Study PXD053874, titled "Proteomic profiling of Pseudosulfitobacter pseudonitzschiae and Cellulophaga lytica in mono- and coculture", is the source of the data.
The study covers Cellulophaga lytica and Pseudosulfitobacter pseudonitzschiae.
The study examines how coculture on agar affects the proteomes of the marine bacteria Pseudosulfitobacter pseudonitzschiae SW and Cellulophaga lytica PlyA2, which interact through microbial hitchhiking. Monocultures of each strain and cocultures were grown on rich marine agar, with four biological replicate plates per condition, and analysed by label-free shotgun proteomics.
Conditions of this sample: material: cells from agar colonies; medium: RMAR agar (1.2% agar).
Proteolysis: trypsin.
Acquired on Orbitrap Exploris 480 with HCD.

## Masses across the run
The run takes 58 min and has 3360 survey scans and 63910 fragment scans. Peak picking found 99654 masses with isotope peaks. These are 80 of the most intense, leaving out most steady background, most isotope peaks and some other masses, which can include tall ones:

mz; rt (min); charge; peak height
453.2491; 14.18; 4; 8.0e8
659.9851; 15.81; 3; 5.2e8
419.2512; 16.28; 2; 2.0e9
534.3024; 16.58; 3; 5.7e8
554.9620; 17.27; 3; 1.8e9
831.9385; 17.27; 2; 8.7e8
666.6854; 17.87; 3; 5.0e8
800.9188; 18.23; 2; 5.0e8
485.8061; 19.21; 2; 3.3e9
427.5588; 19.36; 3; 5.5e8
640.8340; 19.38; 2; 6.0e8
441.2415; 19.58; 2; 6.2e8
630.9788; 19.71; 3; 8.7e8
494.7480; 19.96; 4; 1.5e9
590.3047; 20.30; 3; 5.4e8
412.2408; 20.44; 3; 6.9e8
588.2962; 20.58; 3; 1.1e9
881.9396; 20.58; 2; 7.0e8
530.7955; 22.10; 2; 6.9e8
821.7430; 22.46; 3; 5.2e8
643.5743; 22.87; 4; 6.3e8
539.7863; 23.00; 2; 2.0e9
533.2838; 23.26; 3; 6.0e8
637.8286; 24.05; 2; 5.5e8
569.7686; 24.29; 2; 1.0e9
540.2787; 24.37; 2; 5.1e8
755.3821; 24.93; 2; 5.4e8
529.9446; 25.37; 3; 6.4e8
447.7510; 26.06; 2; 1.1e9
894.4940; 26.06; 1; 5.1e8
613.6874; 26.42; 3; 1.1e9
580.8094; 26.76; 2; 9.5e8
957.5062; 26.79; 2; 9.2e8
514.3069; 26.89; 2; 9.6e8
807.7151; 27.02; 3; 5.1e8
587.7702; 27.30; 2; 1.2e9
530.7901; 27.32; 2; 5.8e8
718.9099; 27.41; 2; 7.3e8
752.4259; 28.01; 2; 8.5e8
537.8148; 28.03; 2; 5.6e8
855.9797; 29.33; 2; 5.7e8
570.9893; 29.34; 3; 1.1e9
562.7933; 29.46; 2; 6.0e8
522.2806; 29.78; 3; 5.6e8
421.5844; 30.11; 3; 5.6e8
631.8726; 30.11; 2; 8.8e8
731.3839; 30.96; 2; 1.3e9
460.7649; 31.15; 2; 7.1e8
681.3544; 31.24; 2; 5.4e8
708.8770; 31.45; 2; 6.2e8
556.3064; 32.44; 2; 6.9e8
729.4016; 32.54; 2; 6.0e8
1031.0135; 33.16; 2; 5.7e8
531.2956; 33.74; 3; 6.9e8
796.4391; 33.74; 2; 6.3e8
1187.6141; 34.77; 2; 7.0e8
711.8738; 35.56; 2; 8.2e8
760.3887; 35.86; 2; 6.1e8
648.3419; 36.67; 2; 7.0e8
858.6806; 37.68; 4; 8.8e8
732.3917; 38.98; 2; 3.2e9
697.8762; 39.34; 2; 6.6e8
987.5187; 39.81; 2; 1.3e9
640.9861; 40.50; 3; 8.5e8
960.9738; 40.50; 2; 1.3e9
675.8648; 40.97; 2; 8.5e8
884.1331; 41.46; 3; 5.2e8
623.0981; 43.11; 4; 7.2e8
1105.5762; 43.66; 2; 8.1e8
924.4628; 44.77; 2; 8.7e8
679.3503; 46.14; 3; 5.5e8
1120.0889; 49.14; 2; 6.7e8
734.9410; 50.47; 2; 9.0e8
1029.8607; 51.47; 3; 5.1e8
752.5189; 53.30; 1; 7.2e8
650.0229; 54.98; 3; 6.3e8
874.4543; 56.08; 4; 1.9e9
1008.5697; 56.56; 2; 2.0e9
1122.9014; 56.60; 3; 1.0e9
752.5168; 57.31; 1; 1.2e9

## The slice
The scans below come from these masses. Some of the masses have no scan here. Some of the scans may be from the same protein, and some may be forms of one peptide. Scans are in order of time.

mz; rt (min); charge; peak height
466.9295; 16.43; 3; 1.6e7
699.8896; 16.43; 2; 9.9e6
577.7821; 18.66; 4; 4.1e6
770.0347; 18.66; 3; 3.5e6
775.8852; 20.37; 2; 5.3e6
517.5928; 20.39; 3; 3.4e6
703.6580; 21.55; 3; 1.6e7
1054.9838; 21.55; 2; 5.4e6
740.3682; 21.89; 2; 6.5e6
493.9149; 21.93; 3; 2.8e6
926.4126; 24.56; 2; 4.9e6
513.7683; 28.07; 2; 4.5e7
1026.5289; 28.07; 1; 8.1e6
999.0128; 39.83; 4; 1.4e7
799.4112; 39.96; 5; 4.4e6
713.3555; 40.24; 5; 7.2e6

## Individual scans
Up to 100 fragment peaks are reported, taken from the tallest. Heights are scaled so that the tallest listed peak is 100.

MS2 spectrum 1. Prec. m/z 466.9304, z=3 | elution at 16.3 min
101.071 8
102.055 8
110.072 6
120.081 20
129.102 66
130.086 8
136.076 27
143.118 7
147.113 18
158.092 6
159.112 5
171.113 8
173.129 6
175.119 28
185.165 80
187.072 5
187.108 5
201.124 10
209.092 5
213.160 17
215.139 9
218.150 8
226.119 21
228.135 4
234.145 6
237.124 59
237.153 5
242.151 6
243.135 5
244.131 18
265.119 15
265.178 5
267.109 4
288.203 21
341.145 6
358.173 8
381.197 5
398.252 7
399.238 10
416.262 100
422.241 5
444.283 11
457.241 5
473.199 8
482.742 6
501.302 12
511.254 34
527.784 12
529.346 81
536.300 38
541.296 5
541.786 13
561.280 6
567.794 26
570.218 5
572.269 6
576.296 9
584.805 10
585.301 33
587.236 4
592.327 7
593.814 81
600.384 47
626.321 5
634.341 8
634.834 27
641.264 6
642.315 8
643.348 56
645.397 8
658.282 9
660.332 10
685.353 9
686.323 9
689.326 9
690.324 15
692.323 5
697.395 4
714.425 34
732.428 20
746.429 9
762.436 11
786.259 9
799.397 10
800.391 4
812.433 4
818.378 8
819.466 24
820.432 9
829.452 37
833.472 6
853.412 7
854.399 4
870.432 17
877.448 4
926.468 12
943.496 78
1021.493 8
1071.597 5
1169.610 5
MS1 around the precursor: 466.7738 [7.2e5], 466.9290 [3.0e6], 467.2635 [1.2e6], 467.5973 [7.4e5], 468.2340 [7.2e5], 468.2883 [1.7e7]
Proposed peptide: IVDKNDNAIQLR
How sure: high, 99%
Source protein: Cellulase (Celly_0269, F0RH66)
Marked peaks: [(416.26, "y3"), (593.81, "y10²⁺"), (529.35, "y4"), (185.17, "a2"), (943.50, "y8"), (643.35, "y11²⁺"), (600.38, "y5"), (536.30, "y9²⁺"), (829.45, "y7"), (714.43, "y6"), (585.30, "y10-NH3²⁺"), (175.12, "y1"), (634.83, "y11-NH3²⁺"), (288.20, "y2"), (244.13, "internal DK"), (870.43, "b8"), (213.16, "b2"), (527.78, "y9-NH3²⁺"), (926.47, "y8-NH3"), (584.81, "y10-H2O²⁺"), (399.24, "y3-NH3"), (799.40, "b7"), (685.35, "b6"), (634.34, "y11-H2O²⁺"), (101.07, "imm. Q"), (473.20, "internal DKND"), (358.17, "internal DKN"), (853.41, "b8-NH3"), (398.25, "y3-H2O"), (242.15, "internal IQ"), (158.09, "y1-NH3"), (1071.60, "y9"), (457.24, "internal VDKN"), (265.18, "y4²⁺"), (697.40, "y6-NH3"), (812.43, "y7-NH3")]

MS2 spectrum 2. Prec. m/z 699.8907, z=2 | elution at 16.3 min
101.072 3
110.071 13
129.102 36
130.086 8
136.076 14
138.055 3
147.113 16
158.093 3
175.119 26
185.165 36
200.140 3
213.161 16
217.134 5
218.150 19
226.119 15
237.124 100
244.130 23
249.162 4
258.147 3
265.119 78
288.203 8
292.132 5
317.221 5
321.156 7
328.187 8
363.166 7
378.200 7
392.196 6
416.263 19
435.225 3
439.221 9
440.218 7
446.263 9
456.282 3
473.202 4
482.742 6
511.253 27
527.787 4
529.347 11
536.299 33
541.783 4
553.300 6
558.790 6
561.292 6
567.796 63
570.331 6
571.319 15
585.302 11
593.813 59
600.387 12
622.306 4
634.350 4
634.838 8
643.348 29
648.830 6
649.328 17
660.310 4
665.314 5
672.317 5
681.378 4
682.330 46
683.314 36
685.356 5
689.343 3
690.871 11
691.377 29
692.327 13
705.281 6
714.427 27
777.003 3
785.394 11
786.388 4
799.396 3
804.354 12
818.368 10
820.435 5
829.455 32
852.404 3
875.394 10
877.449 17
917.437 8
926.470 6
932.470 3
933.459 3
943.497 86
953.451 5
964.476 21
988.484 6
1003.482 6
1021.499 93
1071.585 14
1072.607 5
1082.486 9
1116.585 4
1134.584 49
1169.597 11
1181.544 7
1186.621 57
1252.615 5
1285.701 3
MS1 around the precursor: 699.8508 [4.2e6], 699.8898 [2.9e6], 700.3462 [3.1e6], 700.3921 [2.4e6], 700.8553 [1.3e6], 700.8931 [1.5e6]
The same neutral mass as scan 1, at another charge and at about the same time. The peaks in common include that scan's y5, y6, y7, y8, y9, y9²⁺, y10²⁺ and y11²⁺.
Proposed peptide: IVDKNDNAIQLR
How sure: high, 99%
Source protein: Cellulase (Celly_0269, F0RH66)
Marked peaks: [(943.50, "y8"), (593.81, "y10²⁺"), (1186.62, "y10"), (185.17, "a2"), (536.30, "y9²⁺"), (829.46, "y7"), (643.35, "y11²⁺"), (691.38, "precursor-NH3²⁺"), (714.43, "y6"), (175.12, "y1"), (416.26, "y3"), (213.16, "b2"), (1071.59, "y9"), (600.39, "y5"), (585.30, "y10-NH3²⁺"), (529.35, "y4"), (1169.60, "y10-NH3"), (634.84, "y11-NH3²⁺"), (288.20, "y2"), (328.19, "b3"), (926.47, "y8-NH3"), (553.30, "b5-NH3"), (570.33, "b5"), (685.36, "b6"), (527.79, "y9-NH3²⁺"), (473.20, "internal DKND"), (456.28, "b4"), (158.09, "y1-NH3"), (101.07, "imm. Q"), (799.40, "b7")]

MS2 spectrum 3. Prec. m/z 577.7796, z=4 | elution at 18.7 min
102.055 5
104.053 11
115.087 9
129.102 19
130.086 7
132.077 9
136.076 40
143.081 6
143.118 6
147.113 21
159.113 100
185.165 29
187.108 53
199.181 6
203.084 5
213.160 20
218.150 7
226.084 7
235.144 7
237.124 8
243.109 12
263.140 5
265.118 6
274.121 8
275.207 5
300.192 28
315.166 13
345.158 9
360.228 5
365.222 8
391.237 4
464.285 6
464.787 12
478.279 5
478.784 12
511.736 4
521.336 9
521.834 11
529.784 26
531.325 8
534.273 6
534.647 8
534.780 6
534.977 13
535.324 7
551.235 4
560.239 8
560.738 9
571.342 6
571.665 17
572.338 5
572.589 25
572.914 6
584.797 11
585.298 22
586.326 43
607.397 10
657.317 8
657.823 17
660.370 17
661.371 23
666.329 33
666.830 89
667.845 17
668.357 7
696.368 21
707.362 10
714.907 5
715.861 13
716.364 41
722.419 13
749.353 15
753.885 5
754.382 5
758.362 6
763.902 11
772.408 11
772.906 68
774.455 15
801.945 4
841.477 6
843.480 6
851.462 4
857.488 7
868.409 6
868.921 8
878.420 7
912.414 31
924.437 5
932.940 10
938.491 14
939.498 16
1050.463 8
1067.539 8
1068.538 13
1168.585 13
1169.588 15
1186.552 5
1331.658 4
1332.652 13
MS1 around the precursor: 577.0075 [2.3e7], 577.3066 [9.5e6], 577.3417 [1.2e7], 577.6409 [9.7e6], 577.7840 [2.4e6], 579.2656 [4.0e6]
Proposed peptide: AAMAVEDNDGYLSNPEREKAK
How sure: high, 99%
Source protein: Cellulase (Celly_0269, F0RH66)
Marked peaks: [(586.33, "y10²⁺"), (136.08, "imm. Y"), (529.78, "y9²⁺"), (147.11, "y1"), (696.37, "y12²⁺"), (129.10, "y1-H2O"), (667.85, "y11²⁺"), (104.05, "imm. M"), (932.94, "y16²⁺"), (115.09, "a2"), (345.16, "b4"), (274.12, "b3"), (857.49, "y7"), (130.09, "y1-NH3"), (218.15, "y2"), (868.41, "y15²⁺"), (143.08, "b2"), (754.38, "y13²⁺ iso1"), (753.89, "y13²⁺"), (924.44, "y16-NH3²⁺"), (102.06, "imm. E")]

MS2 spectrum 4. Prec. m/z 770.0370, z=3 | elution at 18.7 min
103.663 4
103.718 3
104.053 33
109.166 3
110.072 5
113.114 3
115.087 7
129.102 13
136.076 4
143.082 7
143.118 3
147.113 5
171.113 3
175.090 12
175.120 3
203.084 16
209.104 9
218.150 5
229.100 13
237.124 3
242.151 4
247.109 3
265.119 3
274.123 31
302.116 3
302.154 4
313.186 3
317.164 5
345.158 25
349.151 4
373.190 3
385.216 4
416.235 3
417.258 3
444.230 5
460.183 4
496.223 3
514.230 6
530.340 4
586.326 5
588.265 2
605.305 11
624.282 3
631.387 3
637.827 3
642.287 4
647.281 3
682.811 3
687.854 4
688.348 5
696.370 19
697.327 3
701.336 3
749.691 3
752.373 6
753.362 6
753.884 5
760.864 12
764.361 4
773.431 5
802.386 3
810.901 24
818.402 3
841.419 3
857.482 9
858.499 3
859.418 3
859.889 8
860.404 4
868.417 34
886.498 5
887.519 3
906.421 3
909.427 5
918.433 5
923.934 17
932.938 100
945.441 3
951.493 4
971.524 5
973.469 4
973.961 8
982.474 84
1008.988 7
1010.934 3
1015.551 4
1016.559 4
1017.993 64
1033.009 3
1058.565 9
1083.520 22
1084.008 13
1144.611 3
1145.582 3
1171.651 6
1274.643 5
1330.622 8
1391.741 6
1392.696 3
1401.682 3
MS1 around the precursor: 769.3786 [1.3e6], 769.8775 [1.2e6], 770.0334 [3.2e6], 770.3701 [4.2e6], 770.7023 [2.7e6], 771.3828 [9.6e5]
Same neutral mass as scan 3, in a different charge state and at about the same time. Shared peaks include scan 3's y1, y2, y7, y10²⁺, y12²⁺, y13²⁺, y15²⁺ and y16²⁺.
Proposed peptide: AAMAVEDNDGYLSNPEREKAK
How sure: high, 99%
Source protein: Cellulase (Celly_0269, F0RH66)
Marked peaks: [(932.94, "y16²⁺"), (982.47, "y17²⁺"), (1017.99, "y18²⁺"), (868.42, "y15²⁺"), (104.05, "imm. M"), (274.12, "b3"), (345.16, "b4"), (810.90, "y14²⁺"), (1083.52, "y19²⁺"), (696.37, "y12²⁺"), (923.93, "y16-H2O²⁺"), (203.08, "internal AM"), (129.10, "y1-H2O"), (175.09, "internal AM-CO"), (1058.57, "y9"), (857.48, "y7"), (973.96, "y17-NH3²⁺"), (1008.99, "y18-H2O²⁺"), (143.08, "b2"), (115.09, "a2"), (1171.65, "y10"), (1391.74, "y12"), (753.88, "y13²⁺"), (586.33, "y10²⁺"), (317.16, "a4"), (147.11, "y1"), (971.52, "y8"), (218.15, "y2"), (444.23, "b5"), (136.08, "imm. Y"), (973.47, "y17-H2O²⁺"), (302.15, "internal MAV"), (687.85, "y12-NH3²⁺"), (764.36, "precursor-NH3³⁺"), (859.42, "y15-H2O²⁺"), (416.24, "a5"), (631.39, "y5"), (171.11, "internal AV"), (802.39, "y14-NH3²⁺"), (143.12, "internal AV-CO"), (373.19, "internal AMAV")]
Looks chimeric with: YTEEELQDIKNR, 2+, precursor 769.37. Ions: y1 175.12, b2 265.12, y3 417.26, y4 530.34, y6 773.43, y8 1015.55

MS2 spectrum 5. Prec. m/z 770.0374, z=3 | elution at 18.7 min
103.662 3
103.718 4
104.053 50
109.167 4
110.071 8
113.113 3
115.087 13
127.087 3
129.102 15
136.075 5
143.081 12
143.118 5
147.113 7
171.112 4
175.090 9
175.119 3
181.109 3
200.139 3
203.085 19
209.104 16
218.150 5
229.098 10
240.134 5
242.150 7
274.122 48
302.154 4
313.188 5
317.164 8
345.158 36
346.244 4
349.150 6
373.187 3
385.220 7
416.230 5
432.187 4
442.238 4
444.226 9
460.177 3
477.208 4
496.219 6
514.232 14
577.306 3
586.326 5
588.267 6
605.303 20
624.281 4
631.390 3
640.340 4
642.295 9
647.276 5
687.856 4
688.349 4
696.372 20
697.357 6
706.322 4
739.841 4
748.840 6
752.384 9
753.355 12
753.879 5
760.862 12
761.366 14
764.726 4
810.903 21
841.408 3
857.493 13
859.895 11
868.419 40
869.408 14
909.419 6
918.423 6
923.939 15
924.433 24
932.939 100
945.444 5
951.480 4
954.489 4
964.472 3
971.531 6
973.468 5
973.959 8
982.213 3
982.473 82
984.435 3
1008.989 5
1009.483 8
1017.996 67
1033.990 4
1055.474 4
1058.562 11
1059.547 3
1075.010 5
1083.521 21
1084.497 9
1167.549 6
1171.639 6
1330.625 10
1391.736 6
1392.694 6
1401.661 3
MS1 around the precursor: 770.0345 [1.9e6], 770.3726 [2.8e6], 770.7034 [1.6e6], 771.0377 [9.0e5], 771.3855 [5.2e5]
Same neutral mass as scan 3, at another charge and at about the same time. Recurring here: scan 3's y1, y2, y7, y10²⁺, y12²⁺, y13²⁺, y15²⁺ and y16²⁺.
Proposed peptide: AAMAVEDNDGYLSNPEREKAK
How sure: high, 99%
Source protein: Cellulase (Celly_0269, F0RH66)
Marked peaks: [(932.94, "y16²⁺"), (982.47, "y17²⁺"), (1018.00, "y18²⁺"), (104.05, "imm. M"), (274.12, "b3"), (868.42, "y15²⁺"), (345.16, "b4"), (924.43, "y16-NH3²⁺"), (810.90, "y14²⁺"), (1083.52, "y19²⁺"), (696.37, "y12²⁺"), (203.09, "internal AM"), (923.94, "y16-H2O²⁺"), (129.10, "y1-H2O"), (115.09, "a2"), (857.49, "y7"), (143.08, "b2"), (859.90, "y15-NH3²⁺"), (1058.56, "y9"), (175.09, "internal AM-CO"), (444.23, "b5"), (1009.48, "y18-NH3²⁺"), (973.96, "y17-NH3²⁺"), (317.16, "a4"), (147.11, "y1"), (1171.64, "y10"), (1391.74, "y12"), (971.53, "y8"), (753.88, "y13²⁺"), (973.47, "y17-H2O²⁺"), (218.15, "y2"), (416.23, "a5"), (1008.99, "y18-H2O²⁺"), (1075.01, "y19-NH3²⁺"), (143.12, "internal AV-CO"), (136.08, "imm. Y"), (586.33, "y10²⁺"), (687.86, "y12-NH3²⁺"), (954.49, "y8-NH3"), (640.34, "internal PEREK"), (302.15, "internal MAV"), (346.24, "y3"), (171.11, "internal AV"), (200.14, "y2-H2O"), (631.39, "y5")]

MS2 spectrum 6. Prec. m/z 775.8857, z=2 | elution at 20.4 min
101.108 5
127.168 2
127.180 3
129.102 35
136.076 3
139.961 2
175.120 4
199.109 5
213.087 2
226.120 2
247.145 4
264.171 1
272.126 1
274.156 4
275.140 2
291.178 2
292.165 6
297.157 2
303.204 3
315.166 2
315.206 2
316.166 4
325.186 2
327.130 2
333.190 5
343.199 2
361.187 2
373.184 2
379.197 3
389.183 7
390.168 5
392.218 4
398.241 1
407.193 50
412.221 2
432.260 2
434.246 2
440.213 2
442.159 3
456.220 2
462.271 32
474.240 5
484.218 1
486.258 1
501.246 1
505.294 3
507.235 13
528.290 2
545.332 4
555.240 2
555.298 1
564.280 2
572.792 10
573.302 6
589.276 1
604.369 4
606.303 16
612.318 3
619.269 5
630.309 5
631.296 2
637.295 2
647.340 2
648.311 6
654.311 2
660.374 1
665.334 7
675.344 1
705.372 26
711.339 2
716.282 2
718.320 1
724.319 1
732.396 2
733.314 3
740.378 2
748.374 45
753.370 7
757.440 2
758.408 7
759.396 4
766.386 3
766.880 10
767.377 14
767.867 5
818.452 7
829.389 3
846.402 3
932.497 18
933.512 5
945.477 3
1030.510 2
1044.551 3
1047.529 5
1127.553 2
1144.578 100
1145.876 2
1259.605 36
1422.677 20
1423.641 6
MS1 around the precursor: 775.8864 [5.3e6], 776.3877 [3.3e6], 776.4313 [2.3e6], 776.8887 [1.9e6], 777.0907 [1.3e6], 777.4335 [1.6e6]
Proposed peptide: KYDPDNIVVC[+71.0371]GTR
How sure: fairly high, 90%
Source protein: Cellulase (Celly_0269, F0RH66)
Marked peaks: [(1144.58, "y10"), (407.19, "b3"), (1259.61, "y11"), (705.37, "y6"), (1422.68, "y12"), (932.50, "y8"), (606.30, "y5"), (767.38, "precursor-NH3²⁺"), (507.24, "y4"), (766.88, "precursor-H2O²⁺"), (572.79, "y10²⁺"), (818.45, "y7"), (389.18, "b3-H2O"), (292.17, "b2"), (1047.53, "y9"), (619.27, "b5"), (630.31, "y11²⁺"), (390.17, "b3-NH3"), (101.11, "a1"), (333.19, "y3"), (175.12, "y1"), (316.17, "y3-NH3"), (274.16, "b2-H2O"), (945.48, "b8"), (846.40, "b7"), (1044.55, "b9"), (379.20, "a3"), (136.08, "imm. Y"), (733.31, "b6"), (442.16, "internal DPDN"), (1127.55, "y10-NH3"), (327.13, "internal PDN"), (564.28, "y10-NH3²⁺"), (275.14, "b2-NH3"), (716.28, "b6-NH3"), (440.21, "internal PDNI"), (213.09, "internal DP"), (1030.51, "y9-NH3"), (264.17, "a2"), (589.28, "y5-NH3")]

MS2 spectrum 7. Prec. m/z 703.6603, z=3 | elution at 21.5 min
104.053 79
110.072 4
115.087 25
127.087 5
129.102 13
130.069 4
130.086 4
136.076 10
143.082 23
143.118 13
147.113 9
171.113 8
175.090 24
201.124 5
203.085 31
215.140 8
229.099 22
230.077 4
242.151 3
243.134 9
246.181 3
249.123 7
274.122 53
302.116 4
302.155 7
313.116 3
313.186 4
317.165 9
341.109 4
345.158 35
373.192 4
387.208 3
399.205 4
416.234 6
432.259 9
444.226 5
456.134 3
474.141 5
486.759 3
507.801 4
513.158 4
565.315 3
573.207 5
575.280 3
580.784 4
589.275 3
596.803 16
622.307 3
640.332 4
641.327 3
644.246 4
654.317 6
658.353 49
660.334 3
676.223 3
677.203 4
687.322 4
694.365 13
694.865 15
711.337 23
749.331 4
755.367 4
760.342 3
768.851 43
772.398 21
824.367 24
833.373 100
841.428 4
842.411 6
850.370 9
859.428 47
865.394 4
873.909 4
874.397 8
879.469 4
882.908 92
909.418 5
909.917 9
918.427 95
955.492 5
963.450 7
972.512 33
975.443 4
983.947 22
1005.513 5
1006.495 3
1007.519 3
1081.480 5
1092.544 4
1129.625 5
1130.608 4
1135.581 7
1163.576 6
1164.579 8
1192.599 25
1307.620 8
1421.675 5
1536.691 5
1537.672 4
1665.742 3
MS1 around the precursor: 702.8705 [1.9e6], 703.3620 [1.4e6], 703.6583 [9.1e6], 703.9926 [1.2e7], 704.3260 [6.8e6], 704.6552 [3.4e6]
Relative to scan 4, the neutral mass is about 199.13 Da lighter. The peaks in common include scan 4's b2, b3, b4, b5 and y1. Moved by the same mass: that scan's y5 to 432.26 (y3 here), y7 to 658.35 (y5 here), y8 to 772.40 (y6 here), y9 to 859.43 (y7 here), y10 to 972.51 (y8 here).
Proposed peptide: AAMAVEDNDGYLSNPEREK
How sure: high, 99%
Source protein: Cellulase (Celly_0269, F0RH66)
Marked peaks: [(833.37, "y14²⁺"), (918.43, "y16²⁺"), (882.91, "y15²⁺"), (104.05, "imm. M"), (274.12, "b3"), (658.35, "y5"), (859.43, "y7"), (768.85, "y13²⁺"), (345.16, "b4"), (972.51, "y8"), (203.09, "internal AM"), (115.09, "a2"), (1192.60, "y10"), (824.37, "y14-H2O²⁺"), (175.09, "internal AM-CO"), (143.08, "b2"), (711.34, "y12²⁺"), (983.95, "y17²⁺"), (772.40, "y6"), (596.80, "y10²⁺"), (129.10, "y1-H2O"), (143.12, "internal AV-CO"), (136.08, "imm. Y"), (432.26, "y3"), (909.92, "y16-NH3²⁺"), (147.11, "y1"), (317.17, "a4"), (171.11, "internal AV"), (874.40, "y15-NH3²⁺"), (1307.62, "y11"), (1135.58, "y9"), (302.16, "internal MAV"), (416.23, "a5"), (654.32, "y11²⁺"), (909.42, "y16-H2O²⁺"), (444.23, "b5"), (955.49, "y8-NH3"), (1536.69, "y13"), (201.12, "internal LS"), (1421.68, "y12"), (873.91, "y15-H2O²⁺"), (373.19, "internal AMAV"), (130.09, "y1-NH3"), (130.07, "y2-NH3²⁺"), (230.08, "internal DN"), (755.37, "y6-NH3"), (760.34, "y13-NH3²⁺"), (641.33, "y5-NH3"), (1665.74, "y14"), (486.76, "y8²⁺")]

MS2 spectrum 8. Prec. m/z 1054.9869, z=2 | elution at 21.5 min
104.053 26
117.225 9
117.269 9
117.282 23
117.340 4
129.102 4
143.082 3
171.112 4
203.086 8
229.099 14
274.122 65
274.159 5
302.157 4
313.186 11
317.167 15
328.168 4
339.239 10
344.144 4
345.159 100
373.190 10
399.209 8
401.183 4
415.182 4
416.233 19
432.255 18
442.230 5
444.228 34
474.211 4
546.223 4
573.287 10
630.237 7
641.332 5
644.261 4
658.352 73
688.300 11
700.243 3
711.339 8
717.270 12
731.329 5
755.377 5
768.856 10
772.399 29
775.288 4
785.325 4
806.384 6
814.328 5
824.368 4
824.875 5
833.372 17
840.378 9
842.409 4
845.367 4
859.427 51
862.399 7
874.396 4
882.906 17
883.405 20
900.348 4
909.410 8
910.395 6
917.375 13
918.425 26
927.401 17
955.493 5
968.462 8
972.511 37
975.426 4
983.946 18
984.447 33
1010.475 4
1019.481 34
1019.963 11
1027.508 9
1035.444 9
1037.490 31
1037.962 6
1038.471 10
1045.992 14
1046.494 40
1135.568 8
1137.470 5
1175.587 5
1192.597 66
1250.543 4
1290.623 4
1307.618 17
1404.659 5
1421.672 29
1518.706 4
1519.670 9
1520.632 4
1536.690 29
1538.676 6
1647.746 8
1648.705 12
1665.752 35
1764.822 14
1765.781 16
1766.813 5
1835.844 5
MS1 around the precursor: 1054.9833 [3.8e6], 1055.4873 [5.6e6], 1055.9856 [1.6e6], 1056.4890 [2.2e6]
Same neutral mass as scan 7, at another charge and at about the same time. Recurring here: that scan's y12²⁺, y13, y13²⁺, y14, y14²⁺, y15²⁺, y16²⁺ and y17²⁺.
Proposed peptide: AAMAVEDNDGYLSNPEREK
How sure: high, 99%
Source protein: Cellulase (Celly_0269, F0RH66)
Marked peaks: [(345.16, "b4"), (658.35, "y5"), (1192.60, "y10"), (274.12, "b3"), (859.43, "y7"), (972.51, "y8"), (1665.75, "y14"), (444.23, "b5"), (984.45, "y17²⁺ iso1"), (1536.69, "y13"), (1421.67, "y12"), (772.40, "y6"), (918.43, "y16²⁺"), (104.05, "imm. M"), (883.41, "y15²⁺ iso1"), (416.23, "a5"), (983.95, "y17²⁺"), (432.26, "y3"), (882.91, "y15²⁺"), (833.37, "y14²⁺"), (1307.62, "y11"), (317.17, "a4"), (1764.82, "y15"), (1045.99, "precursor-H2O²⁺"), (917.38, "b9"), (1648.71, "y14-NH3"), (688.30, "b7"), (768.86, "y13²⁺"), (373.19, "internal AMAV"), (1519.67, "y13-NH3"), (203.09, "internal AM"), (1135.57, "y9"), (909.41, "y16-H2O²⁺"), (711.34, "y12²⁺"), (1647.75, "y14-H2O"), (641.33, "y5-NH3"), (1835.84, "y16"), (755.38, "y6-NH3"), (955.49, "y8-NH3"), (824.88, "y14-H2O²⁺ iso1"), (1175.59, "y10-NH3"), (1404.66, "y12-NH3"), (129.10, "y1-H2O"), (900.35, "b9-NH3"), (415.18, "internal AVED"), (874.40, "y15-NH3²⁺"), (842.41, "y7-NH3"), (975.43, "y17-NH3²⁺"), (171.11, "internal AV"), (1250.54, "b12"), (824.37, "y14-H2O²⁺"), (785.33, "b8-NH3"), (344.14, "internal VED"), (143.08, "b2")]

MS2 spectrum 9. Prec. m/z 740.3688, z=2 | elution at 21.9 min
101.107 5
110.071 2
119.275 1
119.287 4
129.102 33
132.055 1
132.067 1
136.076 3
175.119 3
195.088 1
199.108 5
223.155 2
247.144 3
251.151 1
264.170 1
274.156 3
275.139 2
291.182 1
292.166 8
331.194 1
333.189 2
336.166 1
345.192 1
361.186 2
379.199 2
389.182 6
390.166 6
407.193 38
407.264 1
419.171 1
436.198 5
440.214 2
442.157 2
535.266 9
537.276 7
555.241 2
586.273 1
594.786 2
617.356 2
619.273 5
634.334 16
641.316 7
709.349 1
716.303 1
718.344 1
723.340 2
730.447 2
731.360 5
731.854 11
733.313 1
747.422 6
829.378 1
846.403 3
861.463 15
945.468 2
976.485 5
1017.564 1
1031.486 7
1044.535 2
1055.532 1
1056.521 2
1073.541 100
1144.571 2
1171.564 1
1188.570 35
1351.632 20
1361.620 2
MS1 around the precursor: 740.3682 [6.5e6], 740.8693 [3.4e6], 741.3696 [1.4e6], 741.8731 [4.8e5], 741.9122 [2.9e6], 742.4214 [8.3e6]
Compared with scan 6, the neutral mass is about 71.03 Da lighter. The peaks in common include scan 6's b3, b5, b6, b7, b8, b9, y1 and y3. Shifted by that mass: scan 6's y4 to 436.20, y5 to 535.27, y6 to 634.33, y7 to 747.42, y8 to 861.46.
Proposed peptide: KYDPDNIVVCGTR
How sure: fairly high, 90%
Source protein: Cellulase (Celly_0269, F0RH66)
Marked peaks: [(1073.54, "y10"), (407.19, "b3"), (1188.57, "y11"), (1351.63, "y12"), (634.33, "y6"), (861.46, "y8"), (731.85, "precursor-NH3²⁺"), (535.27, "y5"), (292.17, "b2"), (537.28, "y10²⁺"), (389.18, "b3-H2O"), (390.17, "b3-NH3"), (747.42, "y7"), (436.20, "y4"), (731.36, "precursor-H2O²⁺"), (976.49, "y9"), (101.11, "a1"), (619.27, "b5"), (175.12, "y1"), (274.16, "b2-H2O"), (136.08, "imm. Y"), (846.40, "b7"), (379.20, "a3"), (440.21, "internal PDNI"), (1056.52, "y10-NH3"), (1044.54, "b9"), (333.19, "y3"), (275.14, "b2-NH3"), (594.79, "y11²⁺"), (945.47, "b8"), (442.16, "internal DPDN"), (733.31, "b6"), (586.27, "y11-NH3²⁺"), (829.38, "b7-NH3"), (1055.53, "y10-H2O"), (419.17, "y4-NH3"), (264.17, "a2")]

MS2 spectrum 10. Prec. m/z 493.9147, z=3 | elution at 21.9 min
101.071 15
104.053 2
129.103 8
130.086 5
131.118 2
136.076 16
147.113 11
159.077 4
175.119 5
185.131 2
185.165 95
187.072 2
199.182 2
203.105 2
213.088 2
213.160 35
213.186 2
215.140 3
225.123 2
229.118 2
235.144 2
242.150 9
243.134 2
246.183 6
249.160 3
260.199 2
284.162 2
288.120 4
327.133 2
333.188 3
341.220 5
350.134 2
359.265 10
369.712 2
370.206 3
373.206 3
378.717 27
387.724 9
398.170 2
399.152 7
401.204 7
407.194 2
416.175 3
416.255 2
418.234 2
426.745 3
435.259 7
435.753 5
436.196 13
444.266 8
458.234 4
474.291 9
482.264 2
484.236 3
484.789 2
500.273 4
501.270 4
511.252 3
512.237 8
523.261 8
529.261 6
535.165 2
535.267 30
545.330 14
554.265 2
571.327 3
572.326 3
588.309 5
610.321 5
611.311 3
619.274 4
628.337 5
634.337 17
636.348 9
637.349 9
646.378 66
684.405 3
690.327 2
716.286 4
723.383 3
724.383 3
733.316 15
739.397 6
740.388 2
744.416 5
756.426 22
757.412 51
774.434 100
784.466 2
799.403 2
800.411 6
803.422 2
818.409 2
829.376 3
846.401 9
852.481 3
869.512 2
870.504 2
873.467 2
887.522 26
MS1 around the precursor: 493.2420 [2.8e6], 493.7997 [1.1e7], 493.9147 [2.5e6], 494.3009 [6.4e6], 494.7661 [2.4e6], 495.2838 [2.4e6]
Same neutral mass as scan 9, at another charge and at about the same time. Shared peaks include scan 9's b5, b6, b7, y1, y3, y4, y5 and y6.
Proposed peptide: KYDPDNIVVCGTR
How sure: fairly high, 90%
Source protein: Cellulase (Celly_0269, F0RH66)
Marked peaks: [(535.27, "y5"), (634.34, "y6"), (136.08, "imm. Y"), (733.32, "b6"), (436.20, "y4"), (846.40, "b7"), (175.12, "y1"), (619.27, "b5"), (716.29, "b6-NH3"), (333.19, "y3"), (829.38, "b7-NH3"), (818.41, "a7"), (407.19, "b3")]

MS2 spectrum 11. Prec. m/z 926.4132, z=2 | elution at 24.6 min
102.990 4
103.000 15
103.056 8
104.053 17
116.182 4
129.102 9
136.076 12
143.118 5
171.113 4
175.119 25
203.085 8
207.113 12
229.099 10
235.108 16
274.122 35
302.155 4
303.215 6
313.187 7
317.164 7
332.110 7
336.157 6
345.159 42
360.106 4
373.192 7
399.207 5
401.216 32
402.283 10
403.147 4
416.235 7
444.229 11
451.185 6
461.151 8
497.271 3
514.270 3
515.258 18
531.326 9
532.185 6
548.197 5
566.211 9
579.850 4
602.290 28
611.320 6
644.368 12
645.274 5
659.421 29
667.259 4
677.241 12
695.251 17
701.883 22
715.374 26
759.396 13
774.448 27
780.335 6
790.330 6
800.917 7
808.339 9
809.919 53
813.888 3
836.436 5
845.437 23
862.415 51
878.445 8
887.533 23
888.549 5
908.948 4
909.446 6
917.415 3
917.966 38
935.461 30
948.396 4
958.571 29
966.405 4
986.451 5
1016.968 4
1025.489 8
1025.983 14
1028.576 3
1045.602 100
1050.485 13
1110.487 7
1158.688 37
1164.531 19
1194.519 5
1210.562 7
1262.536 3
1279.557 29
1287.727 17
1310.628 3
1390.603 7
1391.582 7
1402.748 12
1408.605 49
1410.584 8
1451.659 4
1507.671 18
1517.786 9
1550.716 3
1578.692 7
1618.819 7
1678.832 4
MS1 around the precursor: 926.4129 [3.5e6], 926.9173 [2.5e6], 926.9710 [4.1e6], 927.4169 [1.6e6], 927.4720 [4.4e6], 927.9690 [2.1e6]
Relative to scan 7, the neutral mass is about 257.15 Da lighter. Shared peaks include that scan's b3, b4 and b5. Shifted by that mass: scan 7's y5 to 401.22 (y3 here), y6 to 515.26 (y4 here), y7 to 602.29 (y5 here), y8 to 715.37 (y6 here), y9 to 878.45 (y7 here).
Proposed peptide: AAMAVEDNDGYLSNPER
How sure: high, 99%
Source protein: Cellulase (Celly_0269, F0RH66)
Marked peaks: [(1408.61, "y12"), (345.16, "b4"), (274.12, "b3"), (401.22, "y3"), (935.46, "y8"), (1279.56, "y11"), (602.29, "y5"), (715.37, "y6"), (175.12, "y1"), (1164.53, "y10"), (1507.67, "y13"), (515.26, "y4"), (104.05, "imm. M"), (1050.49, "y9"), (136.08, "imm. Y"), (444.23, "b5"), (878.45, "y7"), (1391.58, "y12-NH3"), (416.24, "a5"), (373.19, "internal AMAV"), (317.16, "a4"), (302.16, "internal MAV"), (1262.54, "y11-NH3"), (917.42, "precursor-H2O²⁺")]
Looks chimeric with: YATDDEISAIDKEVKR, 2+, precursor 926.97. Ions: b2 235.11, y2 303.22, b3 336.16, y3 402.28, b4 451.19, y4 531.33, b5 566.21, y5 659.42, b6 695.25, y6 774.45, b7 808.34, y7 887.53, y8 958.57, b9 966.41, y9 1045.60, y10 1158.69, b11 1194.52, y11 1287.73, y12 1402.75, b13 1451.66, y13 1517.79, b14 1550.72

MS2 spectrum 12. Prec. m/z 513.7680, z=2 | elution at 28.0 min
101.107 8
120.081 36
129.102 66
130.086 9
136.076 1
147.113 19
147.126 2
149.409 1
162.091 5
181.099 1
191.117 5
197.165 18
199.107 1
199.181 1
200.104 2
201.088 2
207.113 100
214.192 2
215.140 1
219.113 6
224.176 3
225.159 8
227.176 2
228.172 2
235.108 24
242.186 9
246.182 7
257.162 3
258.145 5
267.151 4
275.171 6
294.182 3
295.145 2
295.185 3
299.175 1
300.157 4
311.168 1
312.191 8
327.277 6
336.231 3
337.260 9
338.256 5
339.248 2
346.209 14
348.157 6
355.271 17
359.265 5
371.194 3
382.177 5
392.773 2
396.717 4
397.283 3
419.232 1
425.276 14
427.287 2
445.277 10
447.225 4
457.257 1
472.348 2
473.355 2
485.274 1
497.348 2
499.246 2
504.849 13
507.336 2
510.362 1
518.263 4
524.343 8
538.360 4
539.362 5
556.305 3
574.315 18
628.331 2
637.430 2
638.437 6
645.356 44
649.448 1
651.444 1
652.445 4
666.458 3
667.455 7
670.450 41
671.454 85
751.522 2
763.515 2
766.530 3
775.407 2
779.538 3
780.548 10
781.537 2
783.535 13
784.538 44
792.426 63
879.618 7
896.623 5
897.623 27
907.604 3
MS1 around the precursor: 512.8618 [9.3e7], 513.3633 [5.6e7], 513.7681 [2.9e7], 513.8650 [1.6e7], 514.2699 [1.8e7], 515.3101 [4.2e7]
Proposed peptide: SFFAEVAQK
How sure: high, 99%
Source protein: Cellulase (Celly_0269, F0RH66)
Marked peaks: [(207.11, "a2"), (129.10, "y1-H2O"), (792.43, "y7"), (645.36, "y6"), (120.08, "imm. F"), (235.11, "b2"), (147.11, "y1"), (574.32, "y5"), (346.21, "y3"), (445.28, "y4"), (130.09, "y1-NH3"), (101.11, "imm. K"), (348.16, "internal FAE"), (275.17, "y2"), (382.18, "b3"), (258.15, "y2-NH3"), (447.23, "internal FAEV"), (396.72, "y7²⁺"), (300.16, "internal AEV"), (257.16, "y2-H2O"), (371.19, "internal AEVA"), (556.31, "y5-H2O"), (628.33, "y6-NH3")]
Looks chimeric with: KLIPTLLVK, 2+, precursor 512.86. Ions: b2 242.19, y2 246.18, b3 355.27, y3 359.27, y4 472.35, b6 666.46, y6 670.45, b7 779.54, y7 783.54, y8 896.62

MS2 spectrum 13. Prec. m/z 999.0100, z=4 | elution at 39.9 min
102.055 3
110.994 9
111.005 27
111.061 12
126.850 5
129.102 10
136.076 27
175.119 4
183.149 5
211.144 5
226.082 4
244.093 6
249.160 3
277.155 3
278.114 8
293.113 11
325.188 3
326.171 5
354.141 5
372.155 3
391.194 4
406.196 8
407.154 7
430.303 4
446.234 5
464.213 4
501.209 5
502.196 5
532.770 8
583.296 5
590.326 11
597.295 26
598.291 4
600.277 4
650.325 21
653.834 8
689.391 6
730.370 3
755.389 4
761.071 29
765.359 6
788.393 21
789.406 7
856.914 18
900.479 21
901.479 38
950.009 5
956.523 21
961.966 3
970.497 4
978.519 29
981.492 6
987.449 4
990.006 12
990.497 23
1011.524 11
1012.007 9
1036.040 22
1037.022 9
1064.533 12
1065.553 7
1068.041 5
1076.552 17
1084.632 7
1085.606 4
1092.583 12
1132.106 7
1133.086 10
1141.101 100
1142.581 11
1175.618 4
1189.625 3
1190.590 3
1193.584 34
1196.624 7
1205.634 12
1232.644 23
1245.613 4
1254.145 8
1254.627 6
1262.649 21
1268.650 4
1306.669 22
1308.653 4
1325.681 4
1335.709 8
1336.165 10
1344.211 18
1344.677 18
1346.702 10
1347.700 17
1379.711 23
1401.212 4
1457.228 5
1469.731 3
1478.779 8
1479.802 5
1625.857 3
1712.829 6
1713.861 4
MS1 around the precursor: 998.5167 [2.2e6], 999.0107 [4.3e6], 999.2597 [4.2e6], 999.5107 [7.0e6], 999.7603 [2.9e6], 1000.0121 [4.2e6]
Proposed peptide: YGDKPNIIYEIYNEPLDGVSWNNTLKPYHEAVIK
How sure: high, 99%
Source protein: Cellulase (Celly_0269, F0RH66)
Marked peaks: [(1141.10, "y20²⁺"), (901.48, "b8"), (1193.58, "b10"), (761.07, "y20³⁺"), (978.52, "y17²⁺"), (136.08, "imm. Y"), (597.30, "b10²⁺"), (1306.67, "b11"), (1036.04, "y18²⁺"), (788.39, "b7"), (956.52, "y8"), (1262.65, "y22²⁺"), (900.48, "y15²⁺"), (856.91, "b14²⁺"), (1064.53, "b9"), (1092.58, "y19²⁺"), (1205.63, "y21²⁺"), (293.11, "internal YE"), (129.10, "y1-H2O"), (406.20, "internal IYE"), (1254.15, "y22-NH3²⁺"), (278.11, "internal YN"), (653.83, "b11²⁺"), (532.77, "b9²⁺"), (1196.62, "y21-H2O²⁺"), (407.15, "internal YNE"), (1132.11, "y20-H2O²⁺"), (244.09, "internal NE"), (1712.83, "b14"), (326.17, "internal PLD"), (950.01, "y16²⁺"), (183.15, "internal PL-CO"), (211.14, "internal PL"), (501.21, "internal YHEA"), (226.08, "internal NE-H2O"), (430.30, "y4"), (464.21, "b4"), (1469.73, "b12"), (249.16, "internal IY-CO"), (102.06, "imm. E"), (277.16, "internal IY"), (325.19, "internal PNI")]

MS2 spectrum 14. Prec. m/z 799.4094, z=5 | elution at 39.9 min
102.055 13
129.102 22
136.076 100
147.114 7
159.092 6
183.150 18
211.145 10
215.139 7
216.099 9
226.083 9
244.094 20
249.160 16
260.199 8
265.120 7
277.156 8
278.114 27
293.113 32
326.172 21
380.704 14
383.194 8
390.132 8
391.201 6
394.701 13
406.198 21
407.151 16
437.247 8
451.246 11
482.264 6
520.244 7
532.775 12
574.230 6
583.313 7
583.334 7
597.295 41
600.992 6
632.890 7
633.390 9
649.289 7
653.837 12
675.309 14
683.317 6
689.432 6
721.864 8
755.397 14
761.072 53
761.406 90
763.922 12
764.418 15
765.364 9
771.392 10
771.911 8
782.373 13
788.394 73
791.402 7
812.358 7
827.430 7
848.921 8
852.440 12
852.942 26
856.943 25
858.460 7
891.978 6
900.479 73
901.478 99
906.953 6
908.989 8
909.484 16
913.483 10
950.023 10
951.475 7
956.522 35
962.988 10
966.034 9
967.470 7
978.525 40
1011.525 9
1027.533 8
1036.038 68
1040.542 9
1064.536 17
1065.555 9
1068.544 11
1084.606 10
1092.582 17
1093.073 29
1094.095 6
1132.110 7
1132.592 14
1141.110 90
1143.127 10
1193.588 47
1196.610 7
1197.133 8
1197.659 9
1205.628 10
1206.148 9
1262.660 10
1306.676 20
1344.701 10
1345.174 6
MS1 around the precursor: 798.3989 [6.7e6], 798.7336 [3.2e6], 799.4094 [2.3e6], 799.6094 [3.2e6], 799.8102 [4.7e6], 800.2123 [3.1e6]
Same neutral mass as scan 13, in a different charge state and at about the same time. Recurring here: scan 13's y16²⁺, y17²⁺, y18²⁺, y19²⁺, y20²⁺, y20³⁺, y21²⁺ and y22²⁺.
Proposed peptide: YGDKPNIIYEIYNEPLDGVSWNNTLKPYHEAVIK
How sure: high, 99%
Source protein: Cellulase (Celly_0269, F0RH66)
Marked peaks: [(136.08, "imm. Y"), (901.48, "b8"), (1141.11, "y20²⁺"), (761.41, "y20³⁺ iso1"), (788.39, "b7"), (900.48, "y15²⁺"), (1036.04, "y18²⁺"), (761.07, "y20³⁺"), (1193.59, "b10"), (597.30, "b10²⁺"), (978.53, "y17²⁺"), (956.52, "y8"), (293.11, "internal YE"), (278.11, "internal YN"), (129.10, "y1-H2O"), (326.17, "internal PLD"), (406.20, "internal IYE"), (1306.68, "b11"), (244.09, "internal NE"), (183.15, "internal PL-CO"), (1092.58, "y19²⁺"), (1064.54, "b9"), (249.16, "internal IY-CO"), (764.42, "y13²⁺ iso1"), (675.31, "b6"), (1132.59, "y20-NH3²⁺"), (755.40, "y13-NH3²⁺"), (394.70, "b7²⁺"), (102.06, "imm. E"), (653.84, "b11²⁺"), (763.92, "y13²⁺"), (532.78, "b9²⁺"), (451.25, "b8²⁺"), (1205.63, "y21²⁺"), (211.15, "internal PL"), (950.02, "y16²⁺"), (1262.66, "y22²⁺"), (1084.61, "y9"), (226.08, "internal NE-H2O"), (216.10, "internal NT"), (383.19, "internal PLDG"), (1197.13, "y21-NH3²⁺"), (277.16, "internal IY"), (1027.53, "y18-NH3²⁺"), (260.20, "y2"), (147.11, "y1"), (1196.61, "y21-H2O²⁺"), (520.24, "internal EIYN"), (215.14, "internal TL"), (1132.11, "y20-H2O²⁺"), (265.12, "internal YE-CO"), (482.26, "internal PLDGV"), (159.09, "imm. W"), (391.20, "internal IYN"), (891.98, "y15-NH3²⁺")]

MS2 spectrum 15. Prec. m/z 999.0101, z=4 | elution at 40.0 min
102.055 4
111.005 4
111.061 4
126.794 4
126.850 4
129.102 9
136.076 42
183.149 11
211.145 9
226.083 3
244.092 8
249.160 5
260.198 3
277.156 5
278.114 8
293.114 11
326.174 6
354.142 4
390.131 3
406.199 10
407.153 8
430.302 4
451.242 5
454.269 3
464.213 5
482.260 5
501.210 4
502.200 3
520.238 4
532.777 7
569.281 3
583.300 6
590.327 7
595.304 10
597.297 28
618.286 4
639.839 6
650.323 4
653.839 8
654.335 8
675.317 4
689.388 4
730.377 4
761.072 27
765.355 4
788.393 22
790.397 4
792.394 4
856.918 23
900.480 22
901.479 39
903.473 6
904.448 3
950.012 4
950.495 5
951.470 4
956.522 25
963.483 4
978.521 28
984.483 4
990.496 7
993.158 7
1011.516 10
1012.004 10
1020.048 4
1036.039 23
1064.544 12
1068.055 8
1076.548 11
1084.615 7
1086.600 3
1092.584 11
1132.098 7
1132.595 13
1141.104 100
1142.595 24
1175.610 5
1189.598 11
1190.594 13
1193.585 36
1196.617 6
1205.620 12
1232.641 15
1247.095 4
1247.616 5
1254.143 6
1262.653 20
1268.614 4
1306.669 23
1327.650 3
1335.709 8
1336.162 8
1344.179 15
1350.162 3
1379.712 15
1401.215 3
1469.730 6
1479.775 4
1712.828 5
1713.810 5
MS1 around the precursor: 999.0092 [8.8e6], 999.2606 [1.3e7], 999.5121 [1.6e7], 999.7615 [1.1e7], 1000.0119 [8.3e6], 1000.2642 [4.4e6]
Same precursor as scan 13 and at about the same time. Recurring here: that scan's y16²⁺, y17²⁺, y18²⁺, y19²⁺, y20²⁺, y20³⁺, y21²⁺ and y22²⁺.
Proposed peptide: YGDKPNIIYEIYNEPLDGVSWNNTLKPYHEAVIK
How sure: high, 99%
Source protein: Cellulase (Celly_0269, F0RH66)
Marked peaks: [(1141.10, "y20²⁺"), (136.08, "imm. Y"), (901.48, "b8"), (1193.59, "b10"), (597.30, "b10²⁺"), (978.52, "y17²⁺"), (761.07, "y20³⁺"), (956.52, "y8"), (1036.04, "y18²⁺"), (1306.67, "b11"), (856.92, "b14²⁺"), (788.39, "b7"), (900.48, "y15²⁺"), (1262.65, "y22²⁺"), (1344.18, "y23²⁺"), (1132.60, "y20-NH3²⁺"), (1205.62, "y21²⁺"), (1064.54, "b9"), (293.11, "internal YE"), (1092.58, "y19²⁺"), (183.15, "internal PL-CO"), (406.20, "internal IYE"), (129.10, "y1-H2O"), (211.15, "internal PL"), (244.09, "internal NE"), (278.11, "internal YN"), (654.34, "b11²⁺ iso1"), (653.84, "b11²⁺"), (532.78, "b9²⁺"), (1084.62, "y9"), (1132.10, "y20-H2O²⁺"), (1254.14, "y22-NH3²⁺"), (1469.73, "b12"), (1196.62, "y21-H2O²⁺"), (326.17, "internal PLD"), (1712.83, "b14"), (249.16, "internal IY-CO"), (451.24, "b8²⁺"), (464.21, "b4"), (277.16, "internal IY"), (482.26, "internal PLDGV"), (950.01, "y16²⁺"), (430.30, "y4"), (501.21, "internal YHEA"), (675.32, "b6"), (520.24, "internal EIYN"), (792.39, "b13²⁺"), (102.06, "imm. E"), (730.38, "internal PNIIYE"), (226.08, "internal NE-H2O"), (260.20, "y2")]

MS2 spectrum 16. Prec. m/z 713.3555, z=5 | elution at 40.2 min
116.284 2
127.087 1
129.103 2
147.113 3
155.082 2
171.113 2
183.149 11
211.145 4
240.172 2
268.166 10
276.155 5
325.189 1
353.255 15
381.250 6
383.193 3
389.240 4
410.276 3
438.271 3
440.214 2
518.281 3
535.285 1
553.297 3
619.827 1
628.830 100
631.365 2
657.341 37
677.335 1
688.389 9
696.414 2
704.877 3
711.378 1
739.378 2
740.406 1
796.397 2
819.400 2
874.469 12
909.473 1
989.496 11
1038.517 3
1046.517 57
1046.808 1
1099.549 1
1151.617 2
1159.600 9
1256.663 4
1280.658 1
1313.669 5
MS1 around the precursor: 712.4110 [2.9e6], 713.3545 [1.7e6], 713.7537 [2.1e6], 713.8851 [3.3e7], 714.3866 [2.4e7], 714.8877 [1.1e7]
Proposed peptide: VWSQRVDEVIGNEINDANVAYTLHYYAASHK
How sure: low, 60%
Source protein: Cellulase (Celly_0269, F0RH66), if the peptide is right
Marked peaks: [(657.34, "b5"), (147.11, "y1"), (129.10, "y1-H2O"), (739.38, "b6-NH3"), (819.40, "y14²⁺"), (1099.55, "b9"), (677.34, "y11²⁺")]
Looks chimeric with: LGPIGDWGLEIEK, 2+, precursor 713.88. Ions: b2 171.11, b3 268.17, y2 276.16, b4 381.25, y3 389.24, b5 438.27, y4 518.28, b6 553.30, y5 631.37, y6 688.39, b8 796.40, y7 874.47, y8 989.50, b10 1038.52, y9 1046.52, y10 1159.60, y12 1313.67

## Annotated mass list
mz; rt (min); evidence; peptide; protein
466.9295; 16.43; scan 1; IVDKNDNAIQLR; Cellulase (F0RH66)
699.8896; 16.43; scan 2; IVDKNDNAIQLR; Cellulase (F0RH66)
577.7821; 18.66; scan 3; AAMAVEDNDGYLSNPEREKAK; Cellulase (F0RH66)
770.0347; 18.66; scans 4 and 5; AAMAVEDNDGYLSNPEREKAK; Cellulase (F0RH66)
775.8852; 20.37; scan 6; KYDPDNIVVC[+71.0371]GTR; Cellulase (F0RH66)
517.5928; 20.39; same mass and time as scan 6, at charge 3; KYDPDNIVVC[+71.0371]GTR; Cellulase (F0RH66)
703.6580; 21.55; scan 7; AAMAVEDNDGYLSNPEREK; Cellulase (F0RH66)
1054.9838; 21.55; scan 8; AAMAVEDNDGYLSNPEREK; Cellulase (F0RH66)
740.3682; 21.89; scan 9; KYDPDNIVVCGTR; Cellulase (F0RH66)
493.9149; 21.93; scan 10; KYDPDNIVVCGTR; Cellulase (F0RH66)
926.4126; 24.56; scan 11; AAMAVEDNDGYLSNPER; Cellulase (F0RH66)
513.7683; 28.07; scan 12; SFFAEVAQK; Cellulase (F0RH66)
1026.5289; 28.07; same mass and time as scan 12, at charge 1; SFFAEVAQK; Cellulase (F0RH66)
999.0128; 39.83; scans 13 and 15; YGDKPNIIYEIYNEPLDGVSWNNTLKPYHEAVIK; Cellulase (F0RH66)
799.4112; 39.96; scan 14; YGDKPNIIYEIYNEPLDGVSWNNTLKPYHEAVIK; Cellulase (F0RH66)
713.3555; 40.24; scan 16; VWSQRVDEVIGNEINDANVAYTLHYYAASHK (uncertain); Cellulase (F0RH66), if the peptide is right

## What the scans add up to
- Scans 1, 2, 3, 4, 5, 6, 7, 8, 9, 10, 11, 12, 13, 14 and 15: 7 peptides of Cellulase (Celly_0269, F0RH66). These scans cover residues 72-83, 116-136, 169-211 and 215-227 of its 358 residues. Scan 16 may belong here too.